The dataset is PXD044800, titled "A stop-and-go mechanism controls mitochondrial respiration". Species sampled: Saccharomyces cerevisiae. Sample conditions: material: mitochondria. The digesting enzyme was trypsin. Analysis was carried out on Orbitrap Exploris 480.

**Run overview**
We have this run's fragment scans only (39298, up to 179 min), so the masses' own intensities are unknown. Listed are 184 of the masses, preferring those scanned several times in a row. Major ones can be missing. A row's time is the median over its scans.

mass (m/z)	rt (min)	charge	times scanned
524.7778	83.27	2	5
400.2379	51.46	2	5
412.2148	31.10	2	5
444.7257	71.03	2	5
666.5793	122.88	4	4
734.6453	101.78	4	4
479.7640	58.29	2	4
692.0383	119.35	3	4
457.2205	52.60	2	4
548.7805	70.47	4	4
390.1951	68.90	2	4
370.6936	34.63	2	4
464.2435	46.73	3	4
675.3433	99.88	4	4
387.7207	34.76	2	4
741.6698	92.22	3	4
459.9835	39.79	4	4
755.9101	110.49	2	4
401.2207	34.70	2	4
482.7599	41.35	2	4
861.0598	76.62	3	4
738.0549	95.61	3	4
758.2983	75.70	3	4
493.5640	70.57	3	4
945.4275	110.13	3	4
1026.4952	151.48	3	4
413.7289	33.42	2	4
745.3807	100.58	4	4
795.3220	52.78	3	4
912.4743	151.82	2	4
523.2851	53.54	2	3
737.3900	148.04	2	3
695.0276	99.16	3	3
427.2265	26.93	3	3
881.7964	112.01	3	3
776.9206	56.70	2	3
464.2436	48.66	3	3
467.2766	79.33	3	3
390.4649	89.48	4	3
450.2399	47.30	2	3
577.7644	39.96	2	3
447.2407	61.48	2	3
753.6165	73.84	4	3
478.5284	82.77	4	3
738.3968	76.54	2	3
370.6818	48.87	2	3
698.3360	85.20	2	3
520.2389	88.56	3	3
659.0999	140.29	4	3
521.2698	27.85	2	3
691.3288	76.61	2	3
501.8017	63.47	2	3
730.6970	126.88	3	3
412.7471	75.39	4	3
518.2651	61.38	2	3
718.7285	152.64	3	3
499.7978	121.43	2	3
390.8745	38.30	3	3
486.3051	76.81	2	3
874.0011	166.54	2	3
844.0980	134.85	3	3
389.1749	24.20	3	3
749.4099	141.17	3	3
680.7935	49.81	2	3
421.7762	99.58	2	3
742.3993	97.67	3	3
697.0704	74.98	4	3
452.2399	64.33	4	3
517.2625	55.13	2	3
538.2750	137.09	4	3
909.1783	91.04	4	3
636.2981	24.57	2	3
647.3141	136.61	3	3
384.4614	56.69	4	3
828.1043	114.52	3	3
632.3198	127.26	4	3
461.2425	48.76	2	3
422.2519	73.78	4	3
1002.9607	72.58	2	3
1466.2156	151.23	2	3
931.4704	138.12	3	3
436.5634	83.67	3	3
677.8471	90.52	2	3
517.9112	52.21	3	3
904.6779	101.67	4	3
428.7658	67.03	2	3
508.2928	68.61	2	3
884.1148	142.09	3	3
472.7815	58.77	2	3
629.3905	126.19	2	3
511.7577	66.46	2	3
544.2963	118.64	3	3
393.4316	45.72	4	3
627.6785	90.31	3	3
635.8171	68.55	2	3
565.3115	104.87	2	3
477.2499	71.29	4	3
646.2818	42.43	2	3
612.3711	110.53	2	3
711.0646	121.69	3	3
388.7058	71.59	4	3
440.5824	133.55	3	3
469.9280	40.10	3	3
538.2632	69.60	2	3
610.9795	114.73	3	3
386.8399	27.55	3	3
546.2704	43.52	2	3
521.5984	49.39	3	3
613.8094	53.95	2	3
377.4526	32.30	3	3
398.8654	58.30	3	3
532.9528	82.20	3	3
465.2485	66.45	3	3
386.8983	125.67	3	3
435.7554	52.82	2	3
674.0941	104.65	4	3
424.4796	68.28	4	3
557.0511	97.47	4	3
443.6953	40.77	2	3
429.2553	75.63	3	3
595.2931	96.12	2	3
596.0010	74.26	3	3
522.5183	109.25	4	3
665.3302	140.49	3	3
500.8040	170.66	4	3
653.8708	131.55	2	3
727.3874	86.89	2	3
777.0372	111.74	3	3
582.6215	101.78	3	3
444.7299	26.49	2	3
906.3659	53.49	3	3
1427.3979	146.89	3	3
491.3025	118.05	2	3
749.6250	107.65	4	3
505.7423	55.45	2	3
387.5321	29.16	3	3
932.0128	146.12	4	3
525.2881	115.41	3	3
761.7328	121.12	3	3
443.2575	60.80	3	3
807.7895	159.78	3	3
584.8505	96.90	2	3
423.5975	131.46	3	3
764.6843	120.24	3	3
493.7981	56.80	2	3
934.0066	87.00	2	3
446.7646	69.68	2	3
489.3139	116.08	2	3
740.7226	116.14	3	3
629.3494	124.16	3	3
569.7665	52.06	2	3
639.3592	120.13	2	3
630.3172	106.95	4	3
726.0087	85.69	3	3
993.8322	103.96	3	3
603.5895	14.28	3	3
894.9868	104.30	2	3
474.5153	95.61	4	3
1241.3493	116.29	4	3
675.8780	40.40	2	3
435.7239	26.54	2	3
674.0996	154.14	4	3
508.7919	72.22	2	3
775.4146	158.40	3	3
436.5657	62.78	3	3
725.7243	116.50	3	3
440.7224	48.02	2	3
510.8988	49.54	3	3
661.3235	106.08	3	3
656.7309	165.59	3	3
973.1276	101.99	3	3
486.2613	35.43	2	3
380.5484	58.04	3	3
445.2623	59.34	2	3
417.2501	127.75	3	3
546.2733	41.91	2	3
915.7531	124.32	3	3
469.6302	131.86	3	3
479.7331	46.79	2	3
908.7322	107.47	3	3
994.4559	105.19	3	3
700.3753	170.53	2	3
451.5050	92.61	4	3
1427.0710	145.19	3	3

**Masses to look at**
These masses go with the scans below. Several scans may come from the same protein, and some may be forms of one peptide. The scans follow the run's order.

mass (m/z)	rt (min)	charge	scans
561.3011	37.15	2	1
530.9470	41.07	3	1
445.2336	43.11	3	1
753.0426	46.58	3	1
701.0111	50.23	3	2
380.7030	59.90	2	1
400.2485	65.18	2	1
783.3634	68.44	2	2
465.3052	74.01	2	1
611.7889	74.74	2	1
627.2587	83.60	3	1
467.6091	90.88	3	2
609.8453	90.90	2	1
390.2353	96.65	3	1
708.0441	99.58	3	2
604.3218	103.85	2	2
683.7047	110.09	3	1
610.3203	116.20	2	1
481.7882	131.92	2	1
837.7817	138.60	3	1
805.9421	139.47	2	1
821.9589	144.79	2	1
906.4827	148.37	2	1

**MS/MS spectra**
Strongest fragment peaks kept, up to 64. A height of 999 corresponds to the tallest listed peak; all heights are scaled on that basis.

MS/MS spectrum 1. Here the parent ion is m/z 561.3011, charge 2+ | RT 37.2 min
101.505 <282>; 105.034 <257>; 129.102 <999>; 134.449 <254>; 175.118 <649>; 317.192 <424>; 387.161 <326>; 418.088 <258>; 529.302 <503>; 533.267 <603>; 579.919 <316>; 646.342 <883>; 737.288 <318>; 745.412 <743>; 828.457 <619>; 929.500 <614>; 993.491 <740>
Identified fragments:
y1	175.118
y3	317.192
precursor-CH4SO²⁺	529.302
y5	533.267
y6	646.342
y7	745.412
y9-CH4SO	929.500
y9	993.491
Match: KTM(ox)VLTDAAR
Confidence: firm, 99%

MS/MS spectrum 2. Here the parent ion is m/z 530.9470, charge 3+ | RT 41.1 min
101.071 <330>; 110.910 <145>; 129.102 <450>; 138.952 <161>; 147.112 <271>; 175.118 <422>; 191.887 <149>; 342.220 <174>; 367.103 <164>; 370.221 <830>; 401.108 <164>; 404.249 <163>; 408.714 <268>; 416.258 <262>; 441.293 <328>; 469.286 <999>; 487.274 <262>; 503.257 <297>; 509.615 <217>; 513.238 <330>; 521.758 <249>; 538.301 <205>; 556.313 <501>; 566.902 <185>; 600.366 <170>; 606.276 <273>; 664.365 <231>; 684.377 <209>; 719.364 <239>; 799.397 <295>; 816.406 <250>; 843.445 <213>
Identified fragments:
Imm-Q	101.071
y1-H2O	129.102
y1	147.112
a4	342.220
b4	370.221
y3	404.249
a5	441.293
b5	469.286
precursor-CH4SO³⁺	509.615
b6-H2O	538.301
b6	556.313
y5-CH4SO	600.366
y5	664.365
b7	684.377
b8	799.397
Match: RGGVVSQDQLM(ox)KEK
Confidence: firm, 99%

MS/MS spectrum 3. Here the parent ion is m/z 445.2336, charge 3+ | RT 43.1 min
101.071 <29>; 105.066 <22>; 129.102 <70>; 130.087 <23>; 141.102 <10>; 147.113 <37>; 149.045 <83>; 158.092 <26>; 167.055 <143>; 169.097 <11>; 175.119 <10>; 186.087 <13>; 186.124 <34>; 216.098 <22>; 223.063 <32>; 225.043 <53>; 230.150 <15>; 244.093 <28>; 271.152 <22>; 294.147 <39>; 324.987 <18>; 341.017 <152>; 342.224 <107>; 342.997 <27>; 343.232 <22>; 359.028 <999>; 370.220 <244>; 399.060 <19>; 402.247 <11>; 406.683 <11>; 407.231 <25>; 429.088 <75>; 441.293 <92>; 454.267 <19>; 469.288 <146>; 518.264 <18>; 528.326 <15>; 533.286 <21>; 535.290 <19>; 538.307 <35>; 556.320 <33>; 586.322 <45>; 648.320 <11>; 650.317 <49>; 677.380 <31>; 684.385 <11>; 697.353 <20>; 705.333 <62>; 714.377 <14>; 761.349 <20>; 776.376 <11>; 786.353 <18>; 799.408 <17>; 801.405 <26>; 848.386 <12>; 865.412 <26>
Against scan 2, the neutral mass is about 257.14 Da lighter. Recurring here: scan 2's b4, b5, b6, b7, b8 and y1. Shifted by that mass: that scan's y5 to 407.231 (y3 here).
Identified fragments:
Imm-Q	101.071
y1-H2O	129.102
y1-NH3	130.087
y1	147.113
y2-CH4SO	230.150
b3	271.152
y2	294.147
a4	342.224
y3-CH4SO	343.232
b4	370.220
y3	407.231
a5	441.293
b5	469.288
y4-NH3	518.264
a6	528.326
y4	535.290
b6-H2O	538.307
b6	556.320
y5-CH4SO	586.322
y5	650.317
b7	684.385
y6-CH4SO	714.377
y6-NH3	761.349
b8	799.408
y7-CH4SO	801.405
y7-NH3	848.386
y7	865.412
Match: RGGVVSQDQLM(ox)K
Confidence: firm, 99%
Another precursor seems to contribute: NAGDMINR (2+), giving y1 175.119, b2 186.087, y3 402.247, y4 533.286, y6 705.333, y7 776.376

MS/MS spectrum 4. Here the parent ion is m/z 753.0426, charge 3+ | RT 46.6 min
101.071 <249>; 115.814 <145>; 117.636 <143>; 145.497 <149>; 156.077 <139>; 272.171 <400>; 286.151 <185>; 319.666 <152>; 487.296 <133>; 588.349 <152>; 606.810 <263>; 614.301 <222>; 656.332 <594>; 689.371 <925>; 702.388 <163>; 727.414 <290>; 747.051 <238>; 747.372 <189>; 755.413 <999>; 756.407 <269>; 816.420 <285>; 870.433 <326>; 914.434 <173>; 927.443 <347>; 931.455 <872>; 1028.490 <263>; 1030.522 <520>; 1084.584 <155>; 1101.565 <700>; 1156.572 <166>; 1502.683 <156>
Identified fragments:
Imm-Q	101.071
y2	272.171
b2	286.151
b6-H2O²⁺	319.666
y4	487.296
y5	588.349
y11-NH3²⁺	606.810
b12²⁺	614.301
b6	656.332
y6	702.388
precursor-H2O³⁺	747.051
precursor-NH3³⁺	747.372
b7	755.413
y7	816.420
b8	870.433
y8-NH3	914.434
b9	927.443
y8	931.455
b10	1028.490
y9	1030.522
y10	1101.565
b11	1156.572
Match: REPTTAVN(deam)GTQAVDNNTSKPR
Confidence: firm, 98%

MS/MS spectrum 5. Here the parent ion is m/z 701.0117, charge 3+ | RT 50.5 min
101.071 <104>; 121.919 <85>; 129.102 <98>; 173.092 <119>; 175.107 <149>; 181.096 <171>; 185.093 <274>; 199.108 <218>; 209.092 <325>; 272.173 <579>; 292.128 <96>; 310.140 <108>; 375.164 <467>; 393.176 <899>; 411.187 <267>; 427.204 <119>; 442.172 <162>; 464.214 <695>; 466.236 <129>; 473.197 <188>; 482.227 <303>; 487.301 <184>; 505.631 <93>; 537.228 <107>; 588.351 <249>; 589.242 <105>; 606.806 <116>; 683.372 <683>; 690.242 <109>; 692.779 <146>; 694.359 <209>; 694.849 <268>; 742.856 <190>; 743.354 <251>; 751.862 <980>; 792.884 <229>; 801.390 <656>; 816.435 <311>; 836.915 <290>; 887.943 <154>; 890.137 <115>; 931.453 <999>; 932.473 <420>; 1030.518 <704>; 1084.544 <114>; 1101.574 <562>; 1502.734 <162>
Compared with scan 4, this peptide measures about 156.09 Da lighter. The peaks in common include scan 4's y2, y4, y5, y7, y8, y9 and y10.
Identified fragments:
Imm-Q	101.071
internal TA	173.092
a2	199.108
b2-H2O	209.092
y2	272.173
b3-H2O	310.140
b4-H2O	411.187
y8²⁺	466.236
b5-H2O	482.227
y4	487.301
y5	588.351
y11-NH3²⁺	606.806
y13²⁺	694.359
y14-H2O²⁺	742.856
y14-NH3²⁺	743.354
y14²⁺	751.862
y15-NH3²⁺	792.884
y15²⁺	801.390
y7	816.435
y16²⁺	836.915
y8	931.453
y9	1030.518
y10-NH3	1084.544
y10	1101.574
y14	1502.734
Match: EPTTAVN(deam)GTQAVDNNTSKPR
Confidence: good, 90%
Also possible: EPTTAVNGTQ(deam)AVDNNTSKPR (speculative, 10%)
Same sequence; the site is what is uncertain.

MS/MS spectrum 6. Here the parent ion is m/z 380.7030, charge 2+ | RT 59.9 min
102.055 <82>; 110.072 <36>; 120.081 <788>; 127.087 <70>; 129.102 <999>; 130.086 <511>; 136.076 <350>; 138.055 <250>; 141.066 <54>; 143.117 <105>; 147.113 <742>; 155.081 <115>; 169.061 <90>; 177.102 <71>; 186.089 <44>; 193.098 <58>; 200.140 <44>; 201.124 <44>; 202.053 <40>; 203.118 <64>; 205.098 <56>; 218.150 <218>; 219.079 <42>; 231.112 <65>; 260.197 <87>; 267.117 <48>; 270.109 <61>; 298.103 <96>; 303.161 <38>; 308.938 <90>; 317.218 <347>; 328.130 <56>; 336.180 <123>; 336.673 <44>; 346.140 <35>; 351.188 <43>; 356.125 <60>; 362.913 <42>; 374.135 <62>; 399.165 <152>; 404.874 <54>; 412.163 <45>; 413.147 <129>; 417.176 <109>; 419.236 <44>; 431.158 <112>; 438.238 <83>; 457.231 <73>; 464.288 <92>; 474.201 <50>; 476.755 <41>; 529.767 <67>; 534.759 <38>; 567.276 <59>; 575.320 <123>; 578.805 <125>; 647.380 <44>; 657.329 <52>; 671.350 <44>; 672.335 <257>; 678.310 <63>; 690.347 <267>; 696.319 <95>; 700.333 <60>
Identified fragments:
Imm-F	120.081
y1-H2O	129.102
y1-NH3	130.086
y1	147.113
b2-NH3	169.061
b2	186.089
y2	260.197
y3	317.218
y6-H2O²⁺	336.180
y6-NH3²⁺	336.673
y4	464.288
y5	575.320
y6-H2O	671.350
y6-NH3	672.335
Match: ANE(-h2o)FGIK
Confidence: good, 90%

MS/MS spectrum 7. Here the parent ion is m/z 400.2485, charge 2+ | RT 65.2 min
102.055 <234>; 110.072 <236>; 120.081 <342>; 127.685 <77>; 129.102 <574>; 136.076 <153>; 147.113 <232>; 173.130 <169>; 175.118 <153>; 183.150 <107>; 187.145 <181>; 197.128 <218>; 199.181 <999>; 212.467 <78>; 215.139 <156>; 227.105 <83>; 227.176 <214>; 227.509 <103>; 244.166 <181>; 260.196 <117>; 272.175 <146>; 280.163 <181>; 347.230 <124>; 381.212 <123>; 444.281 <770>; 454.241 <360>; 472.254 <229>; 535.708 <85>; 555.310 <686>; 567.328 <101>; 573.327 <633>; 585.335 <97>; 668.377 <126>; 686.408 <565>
Identified fragments:
Imm-E	102.055
y1-H2O	129.102
y1	147.113
a2	199.181
b2	227.176
y2	244.166
y4	444.281
y5-H2O	555.310
y5	573.327
y6	686.408
Match: LIEISPK
Confidence: good, 90%

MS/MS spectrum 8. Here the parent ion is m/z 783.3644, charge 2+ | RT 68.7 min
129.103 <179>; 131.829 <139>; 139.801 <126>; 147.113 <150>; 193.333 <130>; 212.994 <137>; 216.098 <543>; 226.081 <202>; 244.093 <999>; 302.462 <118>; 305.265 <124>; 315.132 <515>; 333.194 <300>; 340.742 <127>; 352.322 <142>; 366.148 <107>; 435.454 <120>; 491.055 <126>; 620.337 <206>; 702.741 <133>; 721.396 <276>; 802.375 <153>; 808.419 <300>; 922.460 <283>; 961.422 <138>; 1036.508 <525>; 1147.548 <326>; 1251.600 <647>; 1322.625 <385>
Identified fragments:
y1-H2O	129.103
y1	147.113
a2	216.098
b2-H2O	226.081
b2	244.093
b3	315.132
y2	333.194
y5	620.337
y6	721.396
y7	808.419
y8	922.460
y9	1036.508
y10-NH3	1147.548
y11	1251.600
y12	1322.625
Match: NEASQNNSTSSLWK
Confidence: firm, 99%

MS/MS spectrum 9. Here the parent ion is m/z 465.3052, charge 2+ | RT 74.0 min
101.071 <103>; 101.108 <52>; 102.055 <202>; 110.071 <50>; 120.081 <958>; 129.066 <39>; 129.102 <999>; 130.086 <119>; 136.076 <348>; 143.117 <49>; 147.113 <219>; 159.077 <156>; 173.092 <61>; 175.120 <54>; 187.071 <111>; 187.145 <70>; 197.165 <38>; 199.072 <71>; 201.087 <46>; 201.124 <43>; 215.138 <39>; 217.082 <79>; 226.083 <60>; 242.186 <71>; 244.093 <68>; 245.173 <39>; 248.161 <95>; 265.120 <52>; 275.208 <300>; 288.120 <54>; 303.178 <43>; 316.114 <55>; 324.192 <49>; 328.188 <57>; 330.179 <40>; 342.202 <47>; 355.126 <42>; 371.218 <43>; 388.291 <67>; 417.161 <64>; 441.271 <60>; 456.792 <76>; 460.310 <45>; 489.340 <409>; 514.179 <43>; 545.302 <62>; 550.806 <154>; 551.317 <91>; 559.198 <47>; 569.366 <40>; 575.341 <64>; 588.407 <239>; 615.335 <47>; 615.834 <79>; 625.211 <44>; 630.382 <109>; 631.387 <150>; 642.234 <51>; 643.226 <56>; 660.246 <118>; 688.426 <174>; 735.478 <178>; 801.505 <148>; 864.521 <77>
Identified fragments: no ion series assigned
Match: not identified

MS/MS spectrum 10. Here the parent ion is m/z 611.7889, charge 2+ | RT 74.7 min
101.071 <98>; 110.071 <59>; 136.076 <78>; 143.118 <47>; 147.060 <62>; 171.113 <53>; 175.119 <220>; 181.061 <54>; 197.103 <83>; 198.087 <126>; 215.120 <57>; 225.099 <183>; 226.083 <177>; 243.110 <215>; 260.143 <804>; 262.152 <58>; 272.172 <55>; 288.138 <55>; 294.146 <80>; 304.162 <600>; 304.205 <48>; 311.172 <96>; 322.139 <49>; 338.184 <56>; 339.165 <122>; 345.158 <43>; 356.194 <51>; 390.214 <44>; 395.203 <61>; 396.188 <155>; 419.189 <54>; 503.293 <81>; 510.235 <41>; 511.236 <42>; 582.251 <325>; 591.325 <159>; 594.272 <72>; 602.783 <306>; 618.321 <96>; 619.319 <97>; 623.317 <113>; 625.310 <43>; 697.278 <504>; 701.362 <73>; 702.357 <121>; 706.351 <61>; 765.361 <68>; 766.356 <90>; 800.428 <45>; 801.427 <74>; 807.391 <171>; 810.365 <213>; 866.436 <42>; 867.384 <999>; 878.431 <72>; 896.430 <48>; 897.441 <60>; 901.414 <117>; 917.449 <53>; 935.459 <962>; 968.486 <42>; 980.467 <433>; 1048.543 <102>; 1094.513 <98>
Identified fragments:
a1	101.071
Imm-Y	136.076
internal LG-CO	143.118
internal LG	171.113
y1	175.119
b2-H2O	225.099
b2-NH3	226.083
b2	243.110
y2	304.162
b3-H2O	338.184
b3-NH3	339.165
b3	356.194
b4-H2O	395.203
b4-NH3	396.188
y3	419.189
y4	582.251
precursor-H2O²⁺	602.783
b6-H2O	623.317
y5	697.278
y6	810.365
y7	867.384
y8	980.467
y9	1094.513
Match: QNLGLDYDER
Confidence: firm, 99%

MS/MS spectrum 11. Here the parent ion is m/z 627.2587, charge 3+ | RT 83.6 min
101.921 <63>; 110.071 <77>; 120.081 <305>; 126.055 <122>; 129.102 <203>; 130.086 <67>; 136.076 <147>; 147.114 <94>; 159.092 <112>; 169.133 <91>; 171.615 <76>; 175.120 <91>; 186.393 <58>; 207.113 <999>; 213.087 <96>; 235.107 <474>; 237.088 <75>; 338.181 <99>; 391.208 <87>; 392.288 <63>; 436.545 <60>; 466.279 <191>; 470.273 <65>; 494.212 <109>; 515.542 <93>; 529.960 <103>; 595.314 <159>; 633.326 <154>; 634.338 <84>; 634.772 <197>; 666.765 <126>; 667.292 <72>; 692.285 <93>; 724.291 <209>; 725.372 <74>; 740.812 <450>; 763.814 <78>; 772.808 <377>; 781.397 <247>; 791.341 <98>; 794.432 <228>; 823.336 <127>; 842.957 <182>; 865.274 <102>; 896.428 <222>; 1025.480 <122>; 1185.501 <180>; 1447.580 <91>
Identified fragments:
Imm-F	120.081
y1-H2O	129.102
y1-NH3	130.086
Imm-Y	136.076
y1	147.114
Imm-W	159.092
a2	207.113
internal PD	213.087
b2	235.107
y5²⁺	391.208
y3	466.279
y11³⁺	515.542
y4	595.314
y9-CH4SO²⁺	634.772
y9²⁺	666.765
y10-CH4SO²⁺	692.285
y10²⁺	724.291
y11-CH4SO²⁺	740.812
y11-H2O²⁺	763.814
y11²⁺	772.808
y5	781.397
y12-CH4SO²⁺	791.341
y12²⁺	823.336
y6	896.428
y7	1025.480
y8	1185.501
y10	1447.580
Match: SFTPDM(ox)C(cam)EDWEYRK
Confidence: firm, 99%

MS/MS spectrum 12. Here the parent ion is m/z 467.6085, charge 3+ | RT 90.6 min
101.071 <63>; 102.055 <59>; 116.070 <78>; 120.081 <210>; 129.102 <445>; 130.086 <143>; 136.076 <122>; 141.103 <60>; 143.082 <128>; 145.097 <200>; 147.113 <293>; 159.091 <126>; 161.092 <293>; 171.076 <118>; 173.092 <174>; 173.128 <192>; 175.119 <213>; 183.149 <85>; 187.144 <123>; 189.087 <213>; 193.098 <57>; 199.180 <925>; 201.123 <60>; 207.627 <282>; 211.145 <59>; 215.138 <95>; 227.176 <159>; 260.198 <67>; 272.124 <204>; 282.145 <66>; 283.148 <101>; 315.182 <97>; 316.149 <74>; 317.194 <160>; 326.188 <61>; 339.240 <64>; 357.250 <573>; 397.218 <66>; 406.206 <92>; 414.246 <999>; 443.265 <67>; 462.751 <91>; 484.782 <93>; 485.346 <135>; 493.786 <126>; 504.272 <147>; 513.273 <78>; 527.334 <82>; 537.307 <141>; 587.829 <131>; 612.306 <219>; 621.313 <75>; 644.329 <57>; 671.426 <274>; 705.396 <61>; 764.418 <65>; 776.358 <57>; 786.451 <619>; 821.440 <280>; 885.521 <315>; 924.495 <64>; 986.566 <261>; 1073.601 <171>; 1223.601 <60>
Identified fragments:
y1-H2O	129.102
y1-NH3	130.086
y1	147.113
Imm-W	159.091
internal TS-CO	161.092
internal TS-H2O	171.076
internal TV-CO	173.128
internal PI-CO	183.149
internal IT-CO	187.144
internal TS	189.087
a2	199.180
internal TV	201.123
internal PI	211.145
internal IT	215.138
b2	227.176
y2	260.198
internal WK	315.182
internal TVD	316.149
y3-H2O	339.240
y3	357.250
y7²⁺	443.265
y8-H2O²⁺	484.782
y4	485.346
y8²⁺	493.786
y9²⁺	537.307
y10²⁺	587.829
y5	671.426
y6	786.451
y7	885.521
y8	986.566
y9	1073.601
Match: IITSTVDWKPIK
Confidence: firm, 99%

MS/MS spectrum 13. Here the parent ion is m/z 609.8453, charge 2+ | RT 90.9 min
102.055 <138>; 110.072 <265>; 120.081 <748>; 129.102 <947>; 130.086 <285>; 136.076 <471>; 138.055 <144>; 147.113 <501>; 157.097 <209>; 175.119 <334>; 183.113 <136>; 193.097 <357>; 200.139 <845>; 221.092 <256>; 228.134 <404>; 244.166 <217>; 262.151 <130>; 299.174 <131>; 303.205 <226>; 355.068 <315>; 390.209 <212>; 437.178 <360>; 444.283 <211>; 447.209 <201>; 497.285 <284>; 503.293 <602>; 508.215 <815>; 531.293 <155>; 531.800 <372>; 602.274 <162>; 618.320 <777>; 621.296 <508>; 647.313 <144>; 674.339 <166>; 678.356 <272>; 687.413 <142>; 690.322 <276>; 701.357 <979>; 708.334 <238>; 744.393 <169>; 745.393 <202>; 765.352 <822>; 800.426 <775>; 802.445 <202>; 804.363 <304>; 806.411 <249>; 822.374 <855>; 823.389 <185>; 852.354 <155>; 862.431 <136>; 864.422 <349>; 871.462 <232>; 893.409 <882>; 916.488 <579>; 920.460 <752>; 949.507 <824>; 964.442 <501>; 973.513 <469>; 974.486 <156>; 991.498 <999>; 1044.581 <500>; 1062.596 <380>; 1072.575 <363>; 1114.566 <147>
Identified fragments:
Imm-F	120.081
a2	129.102
y1-NH3	130.086
y1	147.113
b2	157.097
y3	303.205
y9²⁺	531.800
y6	687.413
y7	802.445
b8	916.488
y8	949.507
b9	973.513
y9-H2O	1044.581
y9	1062.596
b10	1072.575
Match: GVIFDRIN(deam)GVK
Confidence: good, 90%

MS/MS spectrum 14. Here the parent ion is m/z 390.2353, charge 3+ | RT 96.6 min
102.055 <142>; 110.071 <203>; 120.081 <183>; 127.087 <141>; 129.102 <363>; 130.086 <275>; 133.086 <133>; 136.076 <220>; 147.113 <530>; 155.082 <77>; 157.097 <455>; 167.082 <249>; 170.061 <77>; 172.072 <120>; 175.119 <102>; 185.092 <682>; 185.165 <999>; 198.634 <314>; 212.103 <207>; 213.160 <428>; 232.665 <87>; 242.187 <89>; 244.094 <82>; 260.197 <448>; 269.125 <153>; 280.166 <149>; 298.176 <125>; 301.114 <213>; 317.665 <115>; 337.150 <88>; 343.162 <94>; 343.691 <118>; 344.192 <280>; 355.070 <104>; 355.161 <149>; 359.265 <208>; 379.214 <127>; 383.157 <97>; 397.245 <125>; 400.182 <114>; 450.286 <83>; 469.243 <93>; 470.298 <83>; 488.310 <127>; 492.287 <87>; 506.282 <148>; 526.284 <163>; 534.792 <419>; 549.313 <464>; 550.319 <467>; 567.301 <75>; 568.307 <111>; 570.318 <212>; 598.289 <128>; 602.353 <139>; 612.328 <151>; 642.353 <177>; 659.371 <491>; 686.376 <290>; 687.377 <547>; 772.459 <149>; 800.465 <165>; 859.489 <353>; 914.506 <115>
Identified fragments:
Imm-E	102.055
y1-H2O	129.102
y1-NH3	130.086
y1	147.113
a2	185.165
b2	213.160
y2-H2O	242.187
y2	260.197
internal LPS-H2O	280.166
internal LPS	298.176
internal GNE	301.114
internal NEV	343.162
y3	359.265
b4	397.245
internal GNEV	400.182
internal PSIGN	469.243
y4-H2O	470.298
y4	488.310
y5	602.353
y6-NH3	642.353
y6	659.371
y7	772.459
y8	859.489
Match: VLPSIGNEVLK
Confidence: firm, 99%

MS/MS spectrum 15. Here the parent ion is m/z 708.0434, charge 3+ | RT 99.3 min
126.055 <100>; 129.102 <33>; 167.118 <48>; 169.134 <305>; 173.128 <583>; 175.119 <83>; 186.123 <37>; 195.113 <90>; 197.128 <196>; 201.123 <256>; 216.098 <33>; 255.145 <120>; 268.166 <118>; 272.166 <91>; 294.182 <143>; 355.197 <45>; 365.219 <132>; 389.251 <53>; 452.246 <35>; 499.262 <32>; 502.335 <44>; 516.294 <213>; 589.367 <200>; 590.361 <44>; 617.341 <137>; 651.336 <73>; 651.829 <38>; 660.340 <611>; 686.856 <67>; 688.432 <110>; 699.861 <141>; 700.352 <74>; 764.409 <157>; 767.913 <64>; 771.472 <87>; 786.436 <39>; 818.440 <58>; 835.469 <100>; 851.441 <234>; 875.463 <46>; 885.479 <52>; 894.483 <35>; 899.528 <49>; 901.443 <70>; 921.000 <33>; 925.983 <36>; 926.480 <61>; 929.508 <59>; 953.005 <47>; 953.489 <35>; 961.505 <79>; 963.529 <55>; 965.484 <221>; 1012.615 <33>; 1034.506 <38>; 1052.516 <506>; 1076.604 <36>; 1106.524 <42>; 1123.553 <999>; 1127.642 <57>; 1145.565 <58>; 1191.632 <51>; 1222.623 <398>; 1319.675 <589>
Identified fragments:
a2	173.128
y1	175.119
y3-H2O²⁺	186.123
b2	201.123
b4-H2O	355.197
y3	389.251
y4	502.335
y5	589.367
y6	688.432
y13²⁺	767.913
y7-CH4SO	771.472
y14-CH4SO²⁺	786.436
y14²⁺	818.440
y7	835.469
y15²⁺	875.463
y8-CH4SO	899.528
y16²⁺	925.983
y16²⁺ M+1	926.480
y17-CH4SO²⁺	929.508
y17²⁺	961.505
y8	963.529
y9-CH4SO	1012.615
y9	1076.604
y10-CH4SO	1127.642
y10	1191.632
Match: SIATNTGTK(cam)DLQM(ox)VSLTLR
Confidence: fair, 70%

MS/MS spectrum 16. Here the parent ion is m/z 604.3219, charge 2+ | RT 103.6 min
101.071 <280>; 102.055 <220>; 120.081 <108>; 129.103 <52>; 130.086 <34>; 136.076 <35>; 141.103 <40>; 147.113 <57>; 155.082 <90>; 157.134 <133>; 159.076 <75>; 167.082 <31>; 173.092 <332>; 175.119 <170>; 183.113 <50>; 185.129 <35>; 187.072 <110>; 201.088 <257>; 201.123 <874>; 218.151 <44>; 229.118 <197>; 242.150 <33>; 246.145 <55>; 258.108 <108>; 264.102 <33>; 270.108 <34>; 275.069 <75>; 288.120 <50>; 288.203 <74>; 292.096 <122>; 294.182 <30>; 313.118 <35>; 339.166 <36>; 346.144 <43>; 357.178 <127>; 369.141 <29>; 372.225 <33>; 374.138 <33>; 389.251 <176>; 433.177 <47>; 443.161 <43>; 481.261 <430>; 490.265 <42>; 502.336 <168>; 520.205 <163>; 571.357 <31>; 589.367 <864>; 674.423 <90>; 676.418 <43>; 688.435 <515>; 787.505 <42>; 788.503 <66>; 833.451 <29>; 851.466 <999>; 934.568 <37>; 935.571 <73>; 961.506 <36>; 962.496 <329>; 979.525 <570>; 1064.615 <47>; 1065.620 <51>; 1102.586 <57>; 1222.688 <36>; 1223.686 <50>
Identified fragments:
Imm-Q	101.071
y1	175.119
a2	201.123
b2	229.118
internal LQ	242.150
internal QM(diox)-CO	264.102
y2	288.203
internal QM(diox)	292.096
b3-H2O	339.166
b3	357.178
y3-NH3	372.225
y3	389.251
y8-H2O²⁺	481.261
y8²⁺	490.265
y4	502.336
b4	520.205
y5-H2O	571.357
y5	589.367
y6	688.435
y7-H2O	833.451
y7	851.466
y8-H2O	961.506
y8-NH3	962.496
y8	979.525
Match: DLQM(diox)VSLTLR
Confidence: good, 90%

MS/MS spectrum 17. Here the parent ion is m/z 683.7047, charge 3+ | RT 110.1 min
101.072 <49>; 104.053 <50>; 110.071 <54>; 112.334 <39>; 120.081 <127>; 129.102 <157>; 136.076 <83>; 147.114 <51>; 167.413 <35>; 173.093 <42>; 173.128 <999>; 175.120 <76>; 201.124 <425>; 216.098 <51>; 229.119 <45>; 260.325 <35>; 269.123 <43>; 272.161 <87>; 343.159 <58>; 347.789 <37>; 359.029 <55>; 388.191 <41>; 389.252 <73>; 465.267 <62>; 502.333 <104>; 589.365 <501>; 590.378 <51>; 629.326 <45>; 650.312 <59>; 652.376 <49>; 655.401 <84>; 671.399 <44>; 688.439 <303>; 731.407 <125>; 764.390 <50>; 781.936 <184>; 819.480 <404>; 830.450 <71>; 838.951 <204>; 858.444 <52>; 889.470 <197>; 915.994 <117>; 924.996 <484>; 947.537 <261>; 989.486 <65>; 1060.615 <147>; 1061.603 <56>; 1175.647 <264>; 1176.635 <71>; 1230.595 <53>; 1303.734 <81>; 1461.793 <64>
Against scan 16, this peptide measures about 841.46 Da heavier. Shared peaks include that scan's y1, y3, y4, y5 and y6.
Identified fragments:
Imm-Q	101.072
Imm-M	104.053
internal AT	173.093
a2	173.128
y1	175.120
b2	201.124
internal TN	216.098
internal DL	229.119
b3	272.161
y3	389.252
y8-H2O²⁺	465.267
y4	502.333
y5	589.365
y11²⁺	652.376
y6-NH3	671.399
y6	688.439
y13²⁺	731.407
y14²⁺	781.936
y7	819.480
y15-NH3²⁺	830.450
y15²⁺	838.951
y16²⁺	889.470
y17-H2O²⁺	915.994
y17²⁺	924.996
y8	947.537
b10	989.486
y9	1060.615
y10	1175.647
y11	1303.734
y13	1461.793
Match: SIATNTGTKDLQMVSLTLR
Confidence: firm, 99%

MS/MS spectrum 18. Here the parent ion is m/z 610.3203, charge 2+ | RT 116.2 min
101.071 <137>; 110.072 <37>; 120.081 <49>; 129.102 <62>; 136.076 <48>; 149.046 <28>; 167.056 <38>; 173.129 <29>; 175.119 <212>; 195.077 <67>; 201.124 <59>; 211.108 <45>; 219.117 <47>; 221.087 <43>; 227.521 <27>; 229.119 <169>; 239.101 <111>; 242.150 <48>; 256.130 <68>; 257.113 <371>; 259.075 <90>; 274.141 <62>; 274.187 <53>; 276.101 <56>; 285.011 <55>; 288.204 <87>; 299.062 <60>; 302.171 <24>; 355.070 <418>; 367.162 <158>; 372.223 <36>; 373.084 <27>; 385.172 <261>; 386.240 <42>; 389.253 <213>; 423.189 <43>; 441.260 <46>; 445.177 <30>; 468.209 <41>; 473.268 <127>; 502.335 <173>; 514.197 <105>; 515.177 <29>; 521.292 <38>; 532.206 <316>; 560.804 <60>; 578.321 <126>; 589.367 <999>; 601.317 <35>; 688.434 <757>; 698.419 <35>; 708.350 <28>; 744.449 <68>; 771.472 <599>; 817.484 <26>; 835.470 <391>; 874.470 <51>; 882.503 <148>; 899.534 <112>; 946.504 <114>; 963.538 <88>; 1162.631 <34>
Compared with scan 16, the neutral mass is about 12.00 Da heavier. The peaks in common include scan 16's y1, y2, y3, y4, y5 and y6. Moved by the same mass: that scan's b4 to 532.206.
Identified fragments:
Imm-Q	101.071
internal SL-CO	173.129
y1	175.119
internal SL	201.124
a2	229.119
b2-H2O	239.101
internal LQ	242.150
b2	257.113
internal QM(ox)	276.101
y2	288.204
internal SLT	302.171
b3-H2O	367.162
y3-NH3	372.223
b3	385.172
y3	389.253
b4-CH4SO	468.209
y4	502.335
b4-H2O	514.197
b4-NH3	515.177
b4	532.206
precursor-CH4SO²⁺	578.321
y5	589.367
precursor-H2O²⁺	601.317
y6	688.434
y7-CH4SO	771.472
y7	835.470
y8-CH4SO	899.534
y8-NH3	946.504
y8	963.538
Match: (fo)-DLQM(ox)VSLTLR
Confidence: tentative, 55%

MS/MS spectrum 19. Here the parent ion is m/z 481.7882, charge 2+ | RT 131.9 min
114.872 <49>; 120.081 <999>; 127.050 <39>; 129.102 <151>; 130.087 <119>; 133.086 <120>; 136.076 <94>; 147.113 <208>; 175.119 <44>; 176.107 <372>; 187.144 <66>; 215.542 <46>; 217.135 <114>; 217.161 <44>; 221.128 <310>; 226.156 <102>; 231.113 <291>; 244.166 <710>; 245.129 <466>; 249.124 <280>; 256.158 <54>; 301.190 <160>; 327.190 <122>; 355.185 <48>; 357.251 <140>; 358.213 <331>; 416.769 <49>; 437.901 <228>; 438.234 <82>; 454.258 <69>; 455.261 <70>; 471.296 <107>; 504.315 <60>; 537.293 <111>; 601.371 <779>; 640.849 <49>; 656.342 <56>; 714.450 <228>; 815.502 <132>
Identified fragments:
Imm-F	120.081
y1-H2O	129.102
y1-NH3	130.087
y1	147.113
internal PF-CO	217.135
a2	221.128
y2-H2O	226.156
b2-H2O	231.113
y2	244.166
internal PF	245.129
b2	249.124
y5²⁺	301.190
y3	357.251
internal IPF	358.213
internal IPFL	471.296
y4	504.315
y5	601.371
y6	714.450
y7	815.502
Match: FTIPFLPK
Confidence: firm, 99%

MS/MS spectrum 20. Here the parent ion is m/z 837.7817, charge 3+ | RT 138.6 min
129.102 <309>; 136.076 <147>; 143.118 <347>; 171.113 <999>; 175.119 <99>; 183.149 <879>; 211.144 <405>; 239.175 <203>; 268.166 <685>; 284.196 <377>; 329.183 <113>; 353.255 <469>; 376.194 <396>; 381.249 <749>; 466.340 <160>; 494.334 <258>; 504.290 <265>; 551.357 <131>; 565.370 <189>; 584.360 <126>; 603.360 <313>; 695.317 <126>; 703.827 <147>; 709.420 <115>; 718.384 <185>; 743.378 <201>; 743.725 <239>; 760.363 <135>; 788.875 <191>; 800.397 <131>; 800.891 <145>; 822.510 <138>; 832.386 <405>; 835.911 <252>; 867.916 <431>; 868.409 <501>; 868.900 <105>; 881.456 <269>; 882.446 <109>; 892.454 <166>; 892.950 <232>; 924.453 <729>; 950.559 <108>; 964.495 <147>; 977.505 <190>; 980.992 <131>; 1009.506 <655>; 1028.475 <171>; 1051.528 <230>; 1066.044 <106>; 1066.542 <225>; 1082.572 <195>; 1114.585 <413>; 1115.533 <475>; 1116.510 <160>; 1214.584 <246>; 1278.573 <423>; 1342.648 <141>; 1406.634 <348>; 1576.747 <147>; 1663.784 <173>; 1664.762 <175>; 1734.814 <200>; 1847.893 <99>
Identified fragments:
Imm-Y	136.076
a2	143.118
b2	171.113
y1	175.119
internal LP-CO	183.149
internal LP	211.144
internal PIG	268.166
b3	284.196
internal IASG	329.183
a4	353.255
y4	376.194
b4	381.249
a5	466.340
b5	494.334
y5	504.290
b6	551.357
internal PIGIIA	565.370
y6	603.360
y12-NH3²⁺	695.317
y12²⁺	703.827
y7	718.384
y13²⁺	760.363
y14²⁺	788.875
y15-CH4SO²⁺	800.397
y15-CH4SO²⁺ M+1	800.891
y15²⁺	832.386
y16-CH4SO²⁺	835.911
y16²⁺	867.916
y8	881.456
y17-CH4SO²⁺	892.454
y17-CH4SO²⁺ M+1	892.950
y17²⁺	924.453
y19-CH4SO²⁺	977.505
y18²⁺	980.992
y19²⁺	1009.506
y9	1028.475
y20²⁺	1066.044
y20²⁺ M+1	1066.542
y21-CH4SO²⁺	1082.572
y21²⁺	1114.585
y11-CH4SO	1214.584
y11	1278.573
y12-CH4SO	1342.648
y12	1406.634
y14	1576.747
y15	1663.784
y16	1734.814
y17	1847.893
Match: VALPIGIIASGIQYSM(ox)YDVKGGSR
Confidence: firm, 99%

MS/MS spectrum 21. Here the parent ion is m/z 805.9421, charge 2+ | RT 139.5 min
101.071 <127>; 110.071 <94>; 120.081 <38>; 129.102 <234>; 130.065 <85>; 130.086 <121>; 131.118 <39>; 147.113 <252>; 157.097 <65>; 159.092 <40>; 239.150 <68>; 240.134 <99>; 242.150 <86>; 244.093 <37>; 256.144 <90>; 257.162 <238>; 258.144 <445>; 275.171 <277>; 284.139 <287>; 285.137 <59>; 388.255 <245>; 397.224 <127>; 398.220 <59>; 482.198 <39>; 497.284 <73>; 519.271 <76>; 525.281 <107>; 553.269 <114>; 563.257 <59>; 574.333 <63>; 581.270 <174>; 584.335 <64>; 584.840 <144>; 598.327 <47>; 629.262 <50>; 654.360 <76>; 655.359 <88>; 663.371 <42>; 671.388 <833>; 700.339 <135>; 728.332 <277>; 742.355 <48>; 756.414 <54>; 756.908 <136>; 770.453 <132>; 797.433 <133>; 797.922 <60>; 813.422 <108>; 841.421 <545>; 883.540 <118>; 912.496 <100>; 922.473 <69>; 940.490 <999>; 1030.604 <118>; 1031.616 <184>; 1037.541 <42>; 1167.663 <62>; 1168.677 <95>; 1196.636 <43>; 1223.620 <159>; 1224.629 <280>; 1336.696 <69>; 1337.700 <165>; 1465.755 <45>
Identified fragments:
Imm-Q	101.071
Imm-H	110.071
Imm-F	120.081
a2	129.102
y1-NH3	130.086
y1	147.113
b2	157.097
Imm-W	159.092
internal LQ	242.150
internal GEG	244.093
internal PW-CO	256.144
y2-H2O	257.162
a3	258.144
y2	275.171
internal PW	284.139
y3	388.255
internal PWL	397.224
internal HFL	398.220
internal HFLV	497.284
b10²⁺	519.271
internal PWLQ	525.281
a6	553.269
b6-H2O	563.257
y4	574.333
b6	581.270
y9²⁺	584.335
y5-NH3	654.360
y11²⁺	663.371
y5	671.388
a7	700.339
b7	728.332
y13²⁺	756.414
y6	770.453
precursor-NH3²⁺	797.433
a8	813.422
b8	841.421
y7	883.540
a9	912.496
b9-H2O	922.473
b9	940.490
y8	1030.604
b10	1037.541
y9	1167.663
b11	1223.620
b12	1336.696
Match: VGEGTHFLVPWLQK
Confidence: good, 90%

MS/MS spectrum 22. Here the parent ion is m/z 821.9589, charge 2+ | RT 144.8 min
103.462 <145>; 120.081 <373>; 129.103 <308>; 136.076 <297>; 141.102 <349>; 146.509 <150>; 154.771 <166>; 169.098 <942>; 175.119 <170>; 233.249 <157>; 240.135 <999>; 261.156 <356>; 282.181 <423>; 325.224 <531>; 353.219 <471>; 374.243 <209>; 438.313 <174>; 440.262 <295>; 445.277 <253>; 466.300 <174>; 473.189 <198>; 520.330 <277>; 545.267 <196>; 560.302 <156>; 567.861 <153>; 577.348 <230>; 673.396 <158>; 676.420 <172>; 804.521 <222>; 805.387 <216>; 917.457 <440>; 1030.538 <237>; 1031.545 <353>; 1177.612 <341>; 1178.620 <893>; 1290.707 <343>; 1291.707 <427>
Identified fragments:
Imm-F	120.081
y1-H2O	129.103
a2	141.102
b2	169.098
b3	240.135
y3	261.156
internal PAI	282.181
a4	325.224
b4	353.219
y4	374.243
y5	445.277
b5	466.300
internal DELD	473.189
y6	560.302
y7	673.396
y9	917.457
y10	1030.538
y11	1177.612
y12	1290.707
y12 M+1	1291.707
Match: APAIIFIDELDAIGGK
Confidence: firm, 99%

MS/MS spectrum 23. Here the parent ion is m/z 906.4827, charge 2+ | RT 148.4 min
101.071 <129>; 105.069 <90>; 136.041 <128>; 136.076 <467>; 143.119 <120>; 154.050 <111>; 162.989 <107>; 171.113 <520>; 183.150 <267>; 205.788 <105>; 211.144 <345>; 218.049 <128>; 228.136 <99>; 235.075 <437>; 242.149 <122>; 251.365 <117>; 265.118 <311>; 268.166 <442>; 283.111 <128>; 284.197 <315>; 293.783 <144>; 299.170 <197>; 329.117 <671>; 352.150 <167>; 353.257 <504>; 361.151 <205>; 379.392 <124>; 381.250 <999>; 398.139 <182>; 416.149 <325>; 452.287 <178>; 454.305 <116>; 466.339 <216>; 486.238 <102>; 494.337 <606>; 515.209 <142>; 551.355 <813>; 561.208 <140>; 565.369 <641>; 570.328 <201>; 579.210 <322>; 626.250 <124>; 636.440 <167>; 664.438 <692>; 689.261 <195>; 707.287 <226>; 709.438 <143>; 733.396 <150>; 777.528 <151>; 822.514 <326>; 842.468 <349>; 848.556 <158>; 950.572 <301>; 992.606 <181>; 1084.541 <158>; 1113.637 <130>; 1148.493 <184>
Compared with scan 20, this peptide measures about 699.37 Da lighter. Shared peaks include scan 20's b2, b3, b4, b5 and b6. Shifted by that mass: scan 20's y11 to 579.210 (y4 here).
Identified fragments:
Imm-Q	101.071
Imm-Y	136.076
a2	143.119
b2	171.113
internal LP-CO	183.150
internal LP	211.144
internal SM(ox)	235.075
internal IQ	242.149
y2-CH4SO	265.118
internal PIG	268.166
b3	284.197
internal GIQ	299.170
y2	329.117
y3-CH4SO	352.150
a4	353.257
b4	381.250
y3-H2O	398.139
y3	416.149
a5	466.339
b5	494.337
b6	551.355
y4-H2O	561.208
internal PIGIIA	565.369
y4	579.210
a7	636.440
b7	664.438
y5-H2O	689.261
b8	777.528
b9	848.556
b11	992.606
Match: VALPIGIIASGIQYSM(ox)Y
Confidence: firm, 99%

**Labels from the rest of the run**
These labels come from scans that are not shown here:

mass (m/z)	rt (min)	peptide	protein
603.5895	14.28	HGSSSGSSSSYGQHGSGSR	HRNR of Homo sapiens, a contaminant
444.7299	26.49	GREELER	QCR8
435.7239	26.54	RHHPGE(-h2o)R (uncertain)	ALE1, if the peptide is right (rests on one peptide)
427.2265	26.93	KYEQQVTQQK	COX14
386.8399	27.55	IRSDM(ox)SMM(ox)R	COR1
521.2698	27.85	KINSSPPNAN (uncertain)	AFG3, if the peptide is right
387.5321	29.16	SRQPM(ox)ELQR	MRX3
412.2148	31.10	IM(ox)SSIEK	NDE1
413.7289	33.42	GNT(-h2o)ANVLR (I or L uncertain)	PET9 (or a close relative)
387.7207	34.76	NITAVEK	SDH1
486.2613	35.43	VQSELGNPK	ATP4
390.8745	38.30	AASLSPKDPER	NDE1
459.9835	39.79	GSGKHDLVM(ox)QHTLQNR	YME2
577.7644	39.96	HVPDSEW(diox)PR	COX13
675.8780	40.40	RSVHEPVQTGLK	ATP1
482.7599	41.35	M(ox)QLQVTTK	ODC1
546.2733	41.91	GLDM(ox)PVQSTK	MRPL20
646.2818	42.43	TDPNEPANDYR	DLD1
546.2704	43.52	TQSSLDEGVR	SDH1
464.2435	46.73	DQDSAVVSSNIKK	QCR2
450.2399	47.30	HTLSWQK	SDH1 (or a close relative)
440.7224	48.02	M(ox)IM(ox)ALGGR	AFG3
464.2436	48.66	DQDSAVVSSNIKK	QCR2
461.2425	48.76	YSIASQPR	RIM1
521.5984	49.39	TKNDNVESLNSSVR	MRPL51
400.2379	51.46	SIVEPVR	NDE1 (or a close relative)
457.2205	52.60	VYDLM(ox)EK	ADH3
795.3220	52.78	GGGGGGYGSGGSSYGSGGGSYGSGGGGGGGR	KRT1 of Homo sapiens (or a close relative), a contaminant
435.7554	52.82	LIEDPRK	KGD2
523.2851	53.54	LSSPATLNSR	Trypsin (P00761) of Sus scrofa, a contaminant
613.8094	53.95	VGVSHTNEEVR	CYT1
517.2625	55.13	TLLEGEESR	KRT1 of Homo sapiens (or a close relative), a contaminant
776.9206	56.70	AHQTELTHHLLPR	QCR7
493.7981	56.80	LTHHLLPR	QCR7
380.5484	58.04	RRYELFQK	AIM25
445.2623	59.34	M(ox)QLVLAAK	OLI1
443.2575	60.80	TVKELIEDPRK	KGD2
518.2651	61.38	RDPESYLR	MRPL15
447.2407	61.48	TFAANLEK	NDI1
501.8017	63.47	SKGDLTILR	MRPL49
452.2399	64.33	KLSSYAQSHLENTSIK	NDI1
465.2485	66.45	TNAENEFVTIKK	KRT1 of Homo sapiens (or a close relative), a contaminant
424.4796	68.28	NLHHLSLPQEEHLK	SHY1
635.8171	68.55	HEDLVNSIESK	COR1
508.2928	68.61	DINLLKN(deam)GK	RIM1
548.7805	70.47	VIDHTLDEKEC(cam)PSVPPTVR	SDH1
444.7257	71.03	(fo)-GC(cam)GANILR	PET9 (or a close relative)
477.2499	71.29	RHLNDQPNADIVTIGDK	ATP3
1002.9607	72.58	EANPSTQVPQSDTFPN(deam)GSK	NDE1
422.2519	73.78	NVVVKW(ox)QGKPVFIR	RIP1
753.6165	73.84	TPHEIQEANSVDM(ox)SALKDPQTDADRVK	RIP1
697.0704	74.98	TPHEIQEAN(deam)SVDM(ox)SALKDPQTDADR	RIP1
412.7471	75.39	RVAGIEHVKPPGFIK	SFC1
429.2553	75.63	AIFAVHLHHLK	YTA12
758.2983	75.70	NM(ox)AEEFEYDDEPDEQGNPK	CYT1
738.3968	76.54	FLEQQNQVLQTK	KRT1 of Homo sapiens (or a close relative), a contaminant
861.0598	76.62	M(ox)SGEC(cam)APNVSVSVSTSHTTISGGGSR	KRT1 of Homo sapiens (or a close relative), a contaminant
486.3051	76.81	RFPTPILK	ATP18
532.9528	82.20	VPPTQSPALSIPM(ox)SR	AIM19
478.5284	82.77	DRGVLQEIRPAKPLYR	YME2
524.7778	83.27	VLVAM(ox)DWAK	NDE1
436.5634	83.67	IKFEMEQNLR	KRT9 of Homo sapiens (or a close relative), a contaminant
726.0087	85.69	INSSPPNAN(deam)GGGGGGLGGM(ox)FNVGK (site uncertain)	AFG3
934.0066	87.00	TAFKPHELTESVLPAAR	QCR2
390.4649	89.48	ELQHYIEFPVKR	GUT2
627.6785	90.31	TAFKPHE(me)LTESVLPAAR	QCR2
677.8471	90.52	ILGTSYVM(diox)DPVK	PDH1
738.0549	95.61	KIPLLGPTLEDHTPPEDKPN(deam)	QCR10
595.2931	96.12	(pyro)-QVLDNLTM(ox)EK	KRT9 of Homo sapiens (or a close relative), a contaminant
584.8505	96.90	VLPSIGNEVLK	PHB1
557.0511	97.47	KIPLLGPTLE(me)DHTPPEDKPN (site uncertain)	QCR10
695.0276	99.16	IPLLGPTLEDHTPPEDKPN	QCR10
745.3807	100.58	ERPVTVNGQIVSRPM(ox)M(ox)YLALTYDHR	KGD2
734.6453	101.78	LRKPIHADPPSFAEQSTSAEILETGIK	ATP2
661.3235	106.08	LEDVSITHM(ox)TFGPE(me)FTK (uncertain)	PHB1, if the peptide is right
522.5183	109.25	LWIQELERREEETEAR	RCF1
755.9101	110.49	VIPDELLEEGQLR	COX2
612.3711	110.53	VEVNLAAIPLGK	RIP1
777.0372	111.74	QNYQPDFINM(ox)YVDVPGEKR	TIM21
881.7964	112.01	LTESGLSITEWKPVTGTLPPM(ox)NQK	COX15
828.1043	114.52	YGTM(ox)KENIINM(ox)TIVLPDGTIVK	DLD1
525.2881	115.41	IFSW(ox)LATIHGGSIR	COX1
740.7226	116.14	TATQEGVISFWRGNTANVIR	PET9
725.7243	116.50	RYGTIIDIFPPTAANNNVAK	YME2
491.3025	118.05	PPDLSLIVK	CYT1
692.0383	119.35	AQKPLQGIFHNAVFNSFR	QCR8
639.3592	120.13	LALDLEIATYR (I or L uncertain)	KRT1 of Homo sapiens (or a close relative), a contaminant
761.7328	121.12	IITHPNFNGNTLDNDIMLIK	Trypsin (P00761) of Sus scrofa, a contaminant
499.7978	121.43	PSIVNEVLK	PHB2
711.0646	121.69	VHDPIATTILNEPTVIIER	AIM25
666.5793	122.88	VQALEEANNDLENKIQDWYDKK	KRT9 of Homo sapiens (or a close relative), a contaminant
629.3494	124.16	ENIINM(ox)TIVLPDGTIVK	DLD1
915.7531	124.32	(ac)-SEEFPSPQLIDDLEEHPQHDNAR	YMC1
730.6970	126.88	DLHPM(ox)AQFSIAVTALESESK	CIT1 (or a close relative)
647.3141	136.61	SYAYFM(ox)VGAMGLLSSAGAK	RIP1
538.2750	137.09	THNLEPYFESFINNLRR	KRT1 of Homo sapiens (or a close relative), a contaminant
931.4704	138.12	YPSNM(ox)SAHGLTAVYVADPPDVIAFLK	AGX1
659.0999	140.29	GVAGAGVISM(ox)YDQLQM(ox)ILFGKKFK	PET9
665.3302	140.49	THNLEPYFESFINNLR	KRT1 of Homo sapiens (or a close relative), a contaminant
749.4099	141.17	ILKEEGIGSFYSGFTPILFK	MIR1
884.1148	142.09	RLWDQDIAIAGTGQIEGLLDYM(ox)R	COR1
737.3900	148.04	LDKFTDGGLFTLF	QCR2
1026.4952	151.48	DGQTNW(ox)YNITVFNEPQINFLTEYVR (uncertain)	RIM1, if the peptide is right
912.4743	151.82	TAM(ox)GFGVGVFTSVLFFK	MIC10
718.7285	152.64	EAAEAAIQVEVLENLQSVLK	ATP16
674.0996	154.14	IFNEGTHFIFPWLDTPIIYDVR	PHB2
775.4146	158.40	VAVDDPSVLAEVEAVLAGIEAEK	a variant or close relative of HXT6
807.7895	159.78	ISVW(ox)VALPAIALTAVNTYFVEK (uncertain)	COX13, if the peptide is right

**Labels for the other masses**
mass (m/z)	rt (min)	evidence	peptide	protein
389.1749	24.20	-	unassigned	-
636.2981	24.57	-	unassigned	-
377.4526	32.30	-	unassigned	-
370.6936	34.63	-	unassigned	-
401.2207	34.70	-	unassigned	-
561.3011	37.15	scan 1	KTM(ox)VLTDAAR	YME1
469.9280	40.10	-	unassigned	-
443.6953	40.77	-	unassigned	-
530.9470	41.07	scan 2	RGGVVSQDQLM(ox)KEK	SHY1
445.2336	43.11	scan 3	RGGVVSQDQLM(ox)K	SHY1
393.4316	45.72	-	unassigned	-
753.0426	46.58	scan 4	REPTTAVN(deam)GTQAVDNNTSKPR	SHY1
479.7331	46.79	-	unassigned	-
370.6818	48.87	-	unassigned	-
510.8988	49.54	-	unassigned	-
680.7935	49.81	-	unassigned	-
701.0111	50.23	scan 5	EPTTAVN(deam)GTQAVDNNTSKPR (site uncertain)	SHY1
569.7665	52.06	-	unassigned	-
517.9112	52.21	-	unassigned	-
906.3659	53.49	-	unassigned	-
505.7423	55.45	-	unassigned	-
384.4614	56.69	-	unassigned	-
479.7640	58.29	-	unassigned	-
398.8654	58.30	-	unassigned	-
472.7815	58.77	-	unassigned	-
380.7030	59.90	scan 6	ANE(-h2o)FGIK	PHB1
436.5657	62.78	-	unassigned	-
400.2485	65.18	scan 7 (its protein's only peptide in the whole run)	LIEISPK	CDS1 (rests on one peptide)
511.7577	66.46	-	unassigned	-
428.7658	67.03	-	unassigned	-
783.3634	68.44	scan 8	NEASQNNSTSSLWK	SHY1
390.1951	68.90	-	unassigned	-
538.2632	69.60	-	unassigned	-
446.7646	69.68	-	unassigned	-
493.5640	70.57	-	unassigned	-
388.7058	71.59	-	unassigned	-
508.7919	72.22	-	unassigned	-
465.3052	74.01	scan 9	unassigned	-
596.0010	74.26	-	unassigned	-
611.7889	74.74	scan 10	QNLGLDYDER	PHB1
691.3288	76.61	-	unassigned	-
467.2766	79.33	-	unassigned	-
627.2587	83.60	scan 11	SFTPDM(ox)C(cam)EDWEYRK	SHY1
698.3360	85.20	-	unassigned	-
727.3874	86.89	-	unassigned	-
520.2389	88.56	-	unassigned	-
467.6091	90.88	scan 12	IITSTVDWKPIK	SHY1
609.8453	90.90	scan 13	GVIFDRIN(deam)GVK	PHB1
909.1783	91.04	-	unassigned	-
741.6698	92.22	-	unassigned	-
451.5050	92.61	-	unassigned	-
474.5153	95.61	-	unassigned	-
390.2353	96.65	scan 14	VLPSIGNEVLK	PHB1
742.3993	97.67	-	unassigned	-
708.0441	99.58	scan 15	SIATNTGTK(cam)DLQM(ox)VSLTLR (uncertain)	PHB1, if the peptide is right
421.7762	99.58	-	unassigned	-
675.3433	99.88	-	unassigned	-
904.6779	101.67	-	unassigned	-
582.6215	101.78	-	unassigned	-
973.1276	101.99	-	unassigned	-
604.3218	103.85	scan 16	DLQM(diox)VSLTLR	PHB1
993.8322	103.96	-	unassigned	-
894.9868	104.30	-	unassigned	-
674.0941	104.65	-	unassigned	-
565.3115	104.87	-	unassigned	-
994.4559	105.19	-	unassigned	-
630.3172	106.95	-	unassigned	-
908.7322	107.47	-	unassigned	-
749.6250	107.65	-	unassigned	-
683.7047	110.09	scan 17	SIATNTGTKDLQMVSLTLR	PHB1
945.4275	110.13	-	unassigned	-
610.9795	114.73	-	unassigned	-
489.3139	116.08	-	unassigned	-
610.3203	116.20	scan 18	(fo)-DLQM(ox)VSLTLR (uncertain)	PHB1, if the peptide is right
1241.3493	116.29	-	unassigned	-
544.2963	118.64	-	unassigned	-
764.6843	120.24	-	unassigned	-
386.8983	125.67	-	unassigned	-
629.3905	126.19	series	probably a PEG-type polymer or detergent, one of a series with steps of C2H4O	-
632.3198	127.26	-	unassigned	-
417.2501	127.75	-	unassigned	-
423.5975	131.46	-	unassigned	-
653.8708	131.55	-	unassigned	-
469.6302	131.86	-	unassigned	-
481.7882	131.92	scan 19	FTIPFLPK	SHH4
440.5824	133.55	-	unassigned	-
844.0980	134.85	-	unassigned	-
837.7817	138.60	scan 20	VALPIGIIASGIQYSM(ox)YDVKGGSR	PHB1
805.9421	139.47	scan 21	VGEGTHFLVPWLQK	PHB1
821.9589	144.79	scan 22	APAIIFIDELDAIGGK	YME1
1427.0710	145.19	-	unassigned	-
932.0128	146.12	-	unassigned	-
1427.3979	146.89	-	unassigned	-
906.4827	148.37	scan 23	VALPIGIIASGIQYSM(ox)Y	PHB1
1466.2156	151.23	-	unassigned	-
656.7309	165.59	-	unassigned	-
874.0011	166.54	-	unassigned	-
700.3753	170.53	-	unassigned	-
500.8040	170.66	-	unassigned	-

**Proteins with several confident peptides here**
- Scans 1 and 22: 2 peptides of Mitochondrial inner membrane i-AAA protease supercomplex subunit YME1 (YME1, P32795). These scans cover residues 373-388 and 525-534 of its 747 residues.
- Scans 2, 3, 4, 5, 8, 11 and 12: 7 peptides of Cytochrome oxidase assembly protein SHY1 (SHY1, P53266). These scans cover residues 42-53, 119-132, 267-280, 284-304 and 368-381 of its 389 residues.
- Scans 6, 10, 13, 14, 16, 17, 20, 21 and 23: 9 peptides of Prohibitin-1 (PHB1, P40961). These scans cover residues 14-48, 52-65, 77-95, 110-130 and 160-166 of its 287 residues. Scans 15 and 18 may belong here too.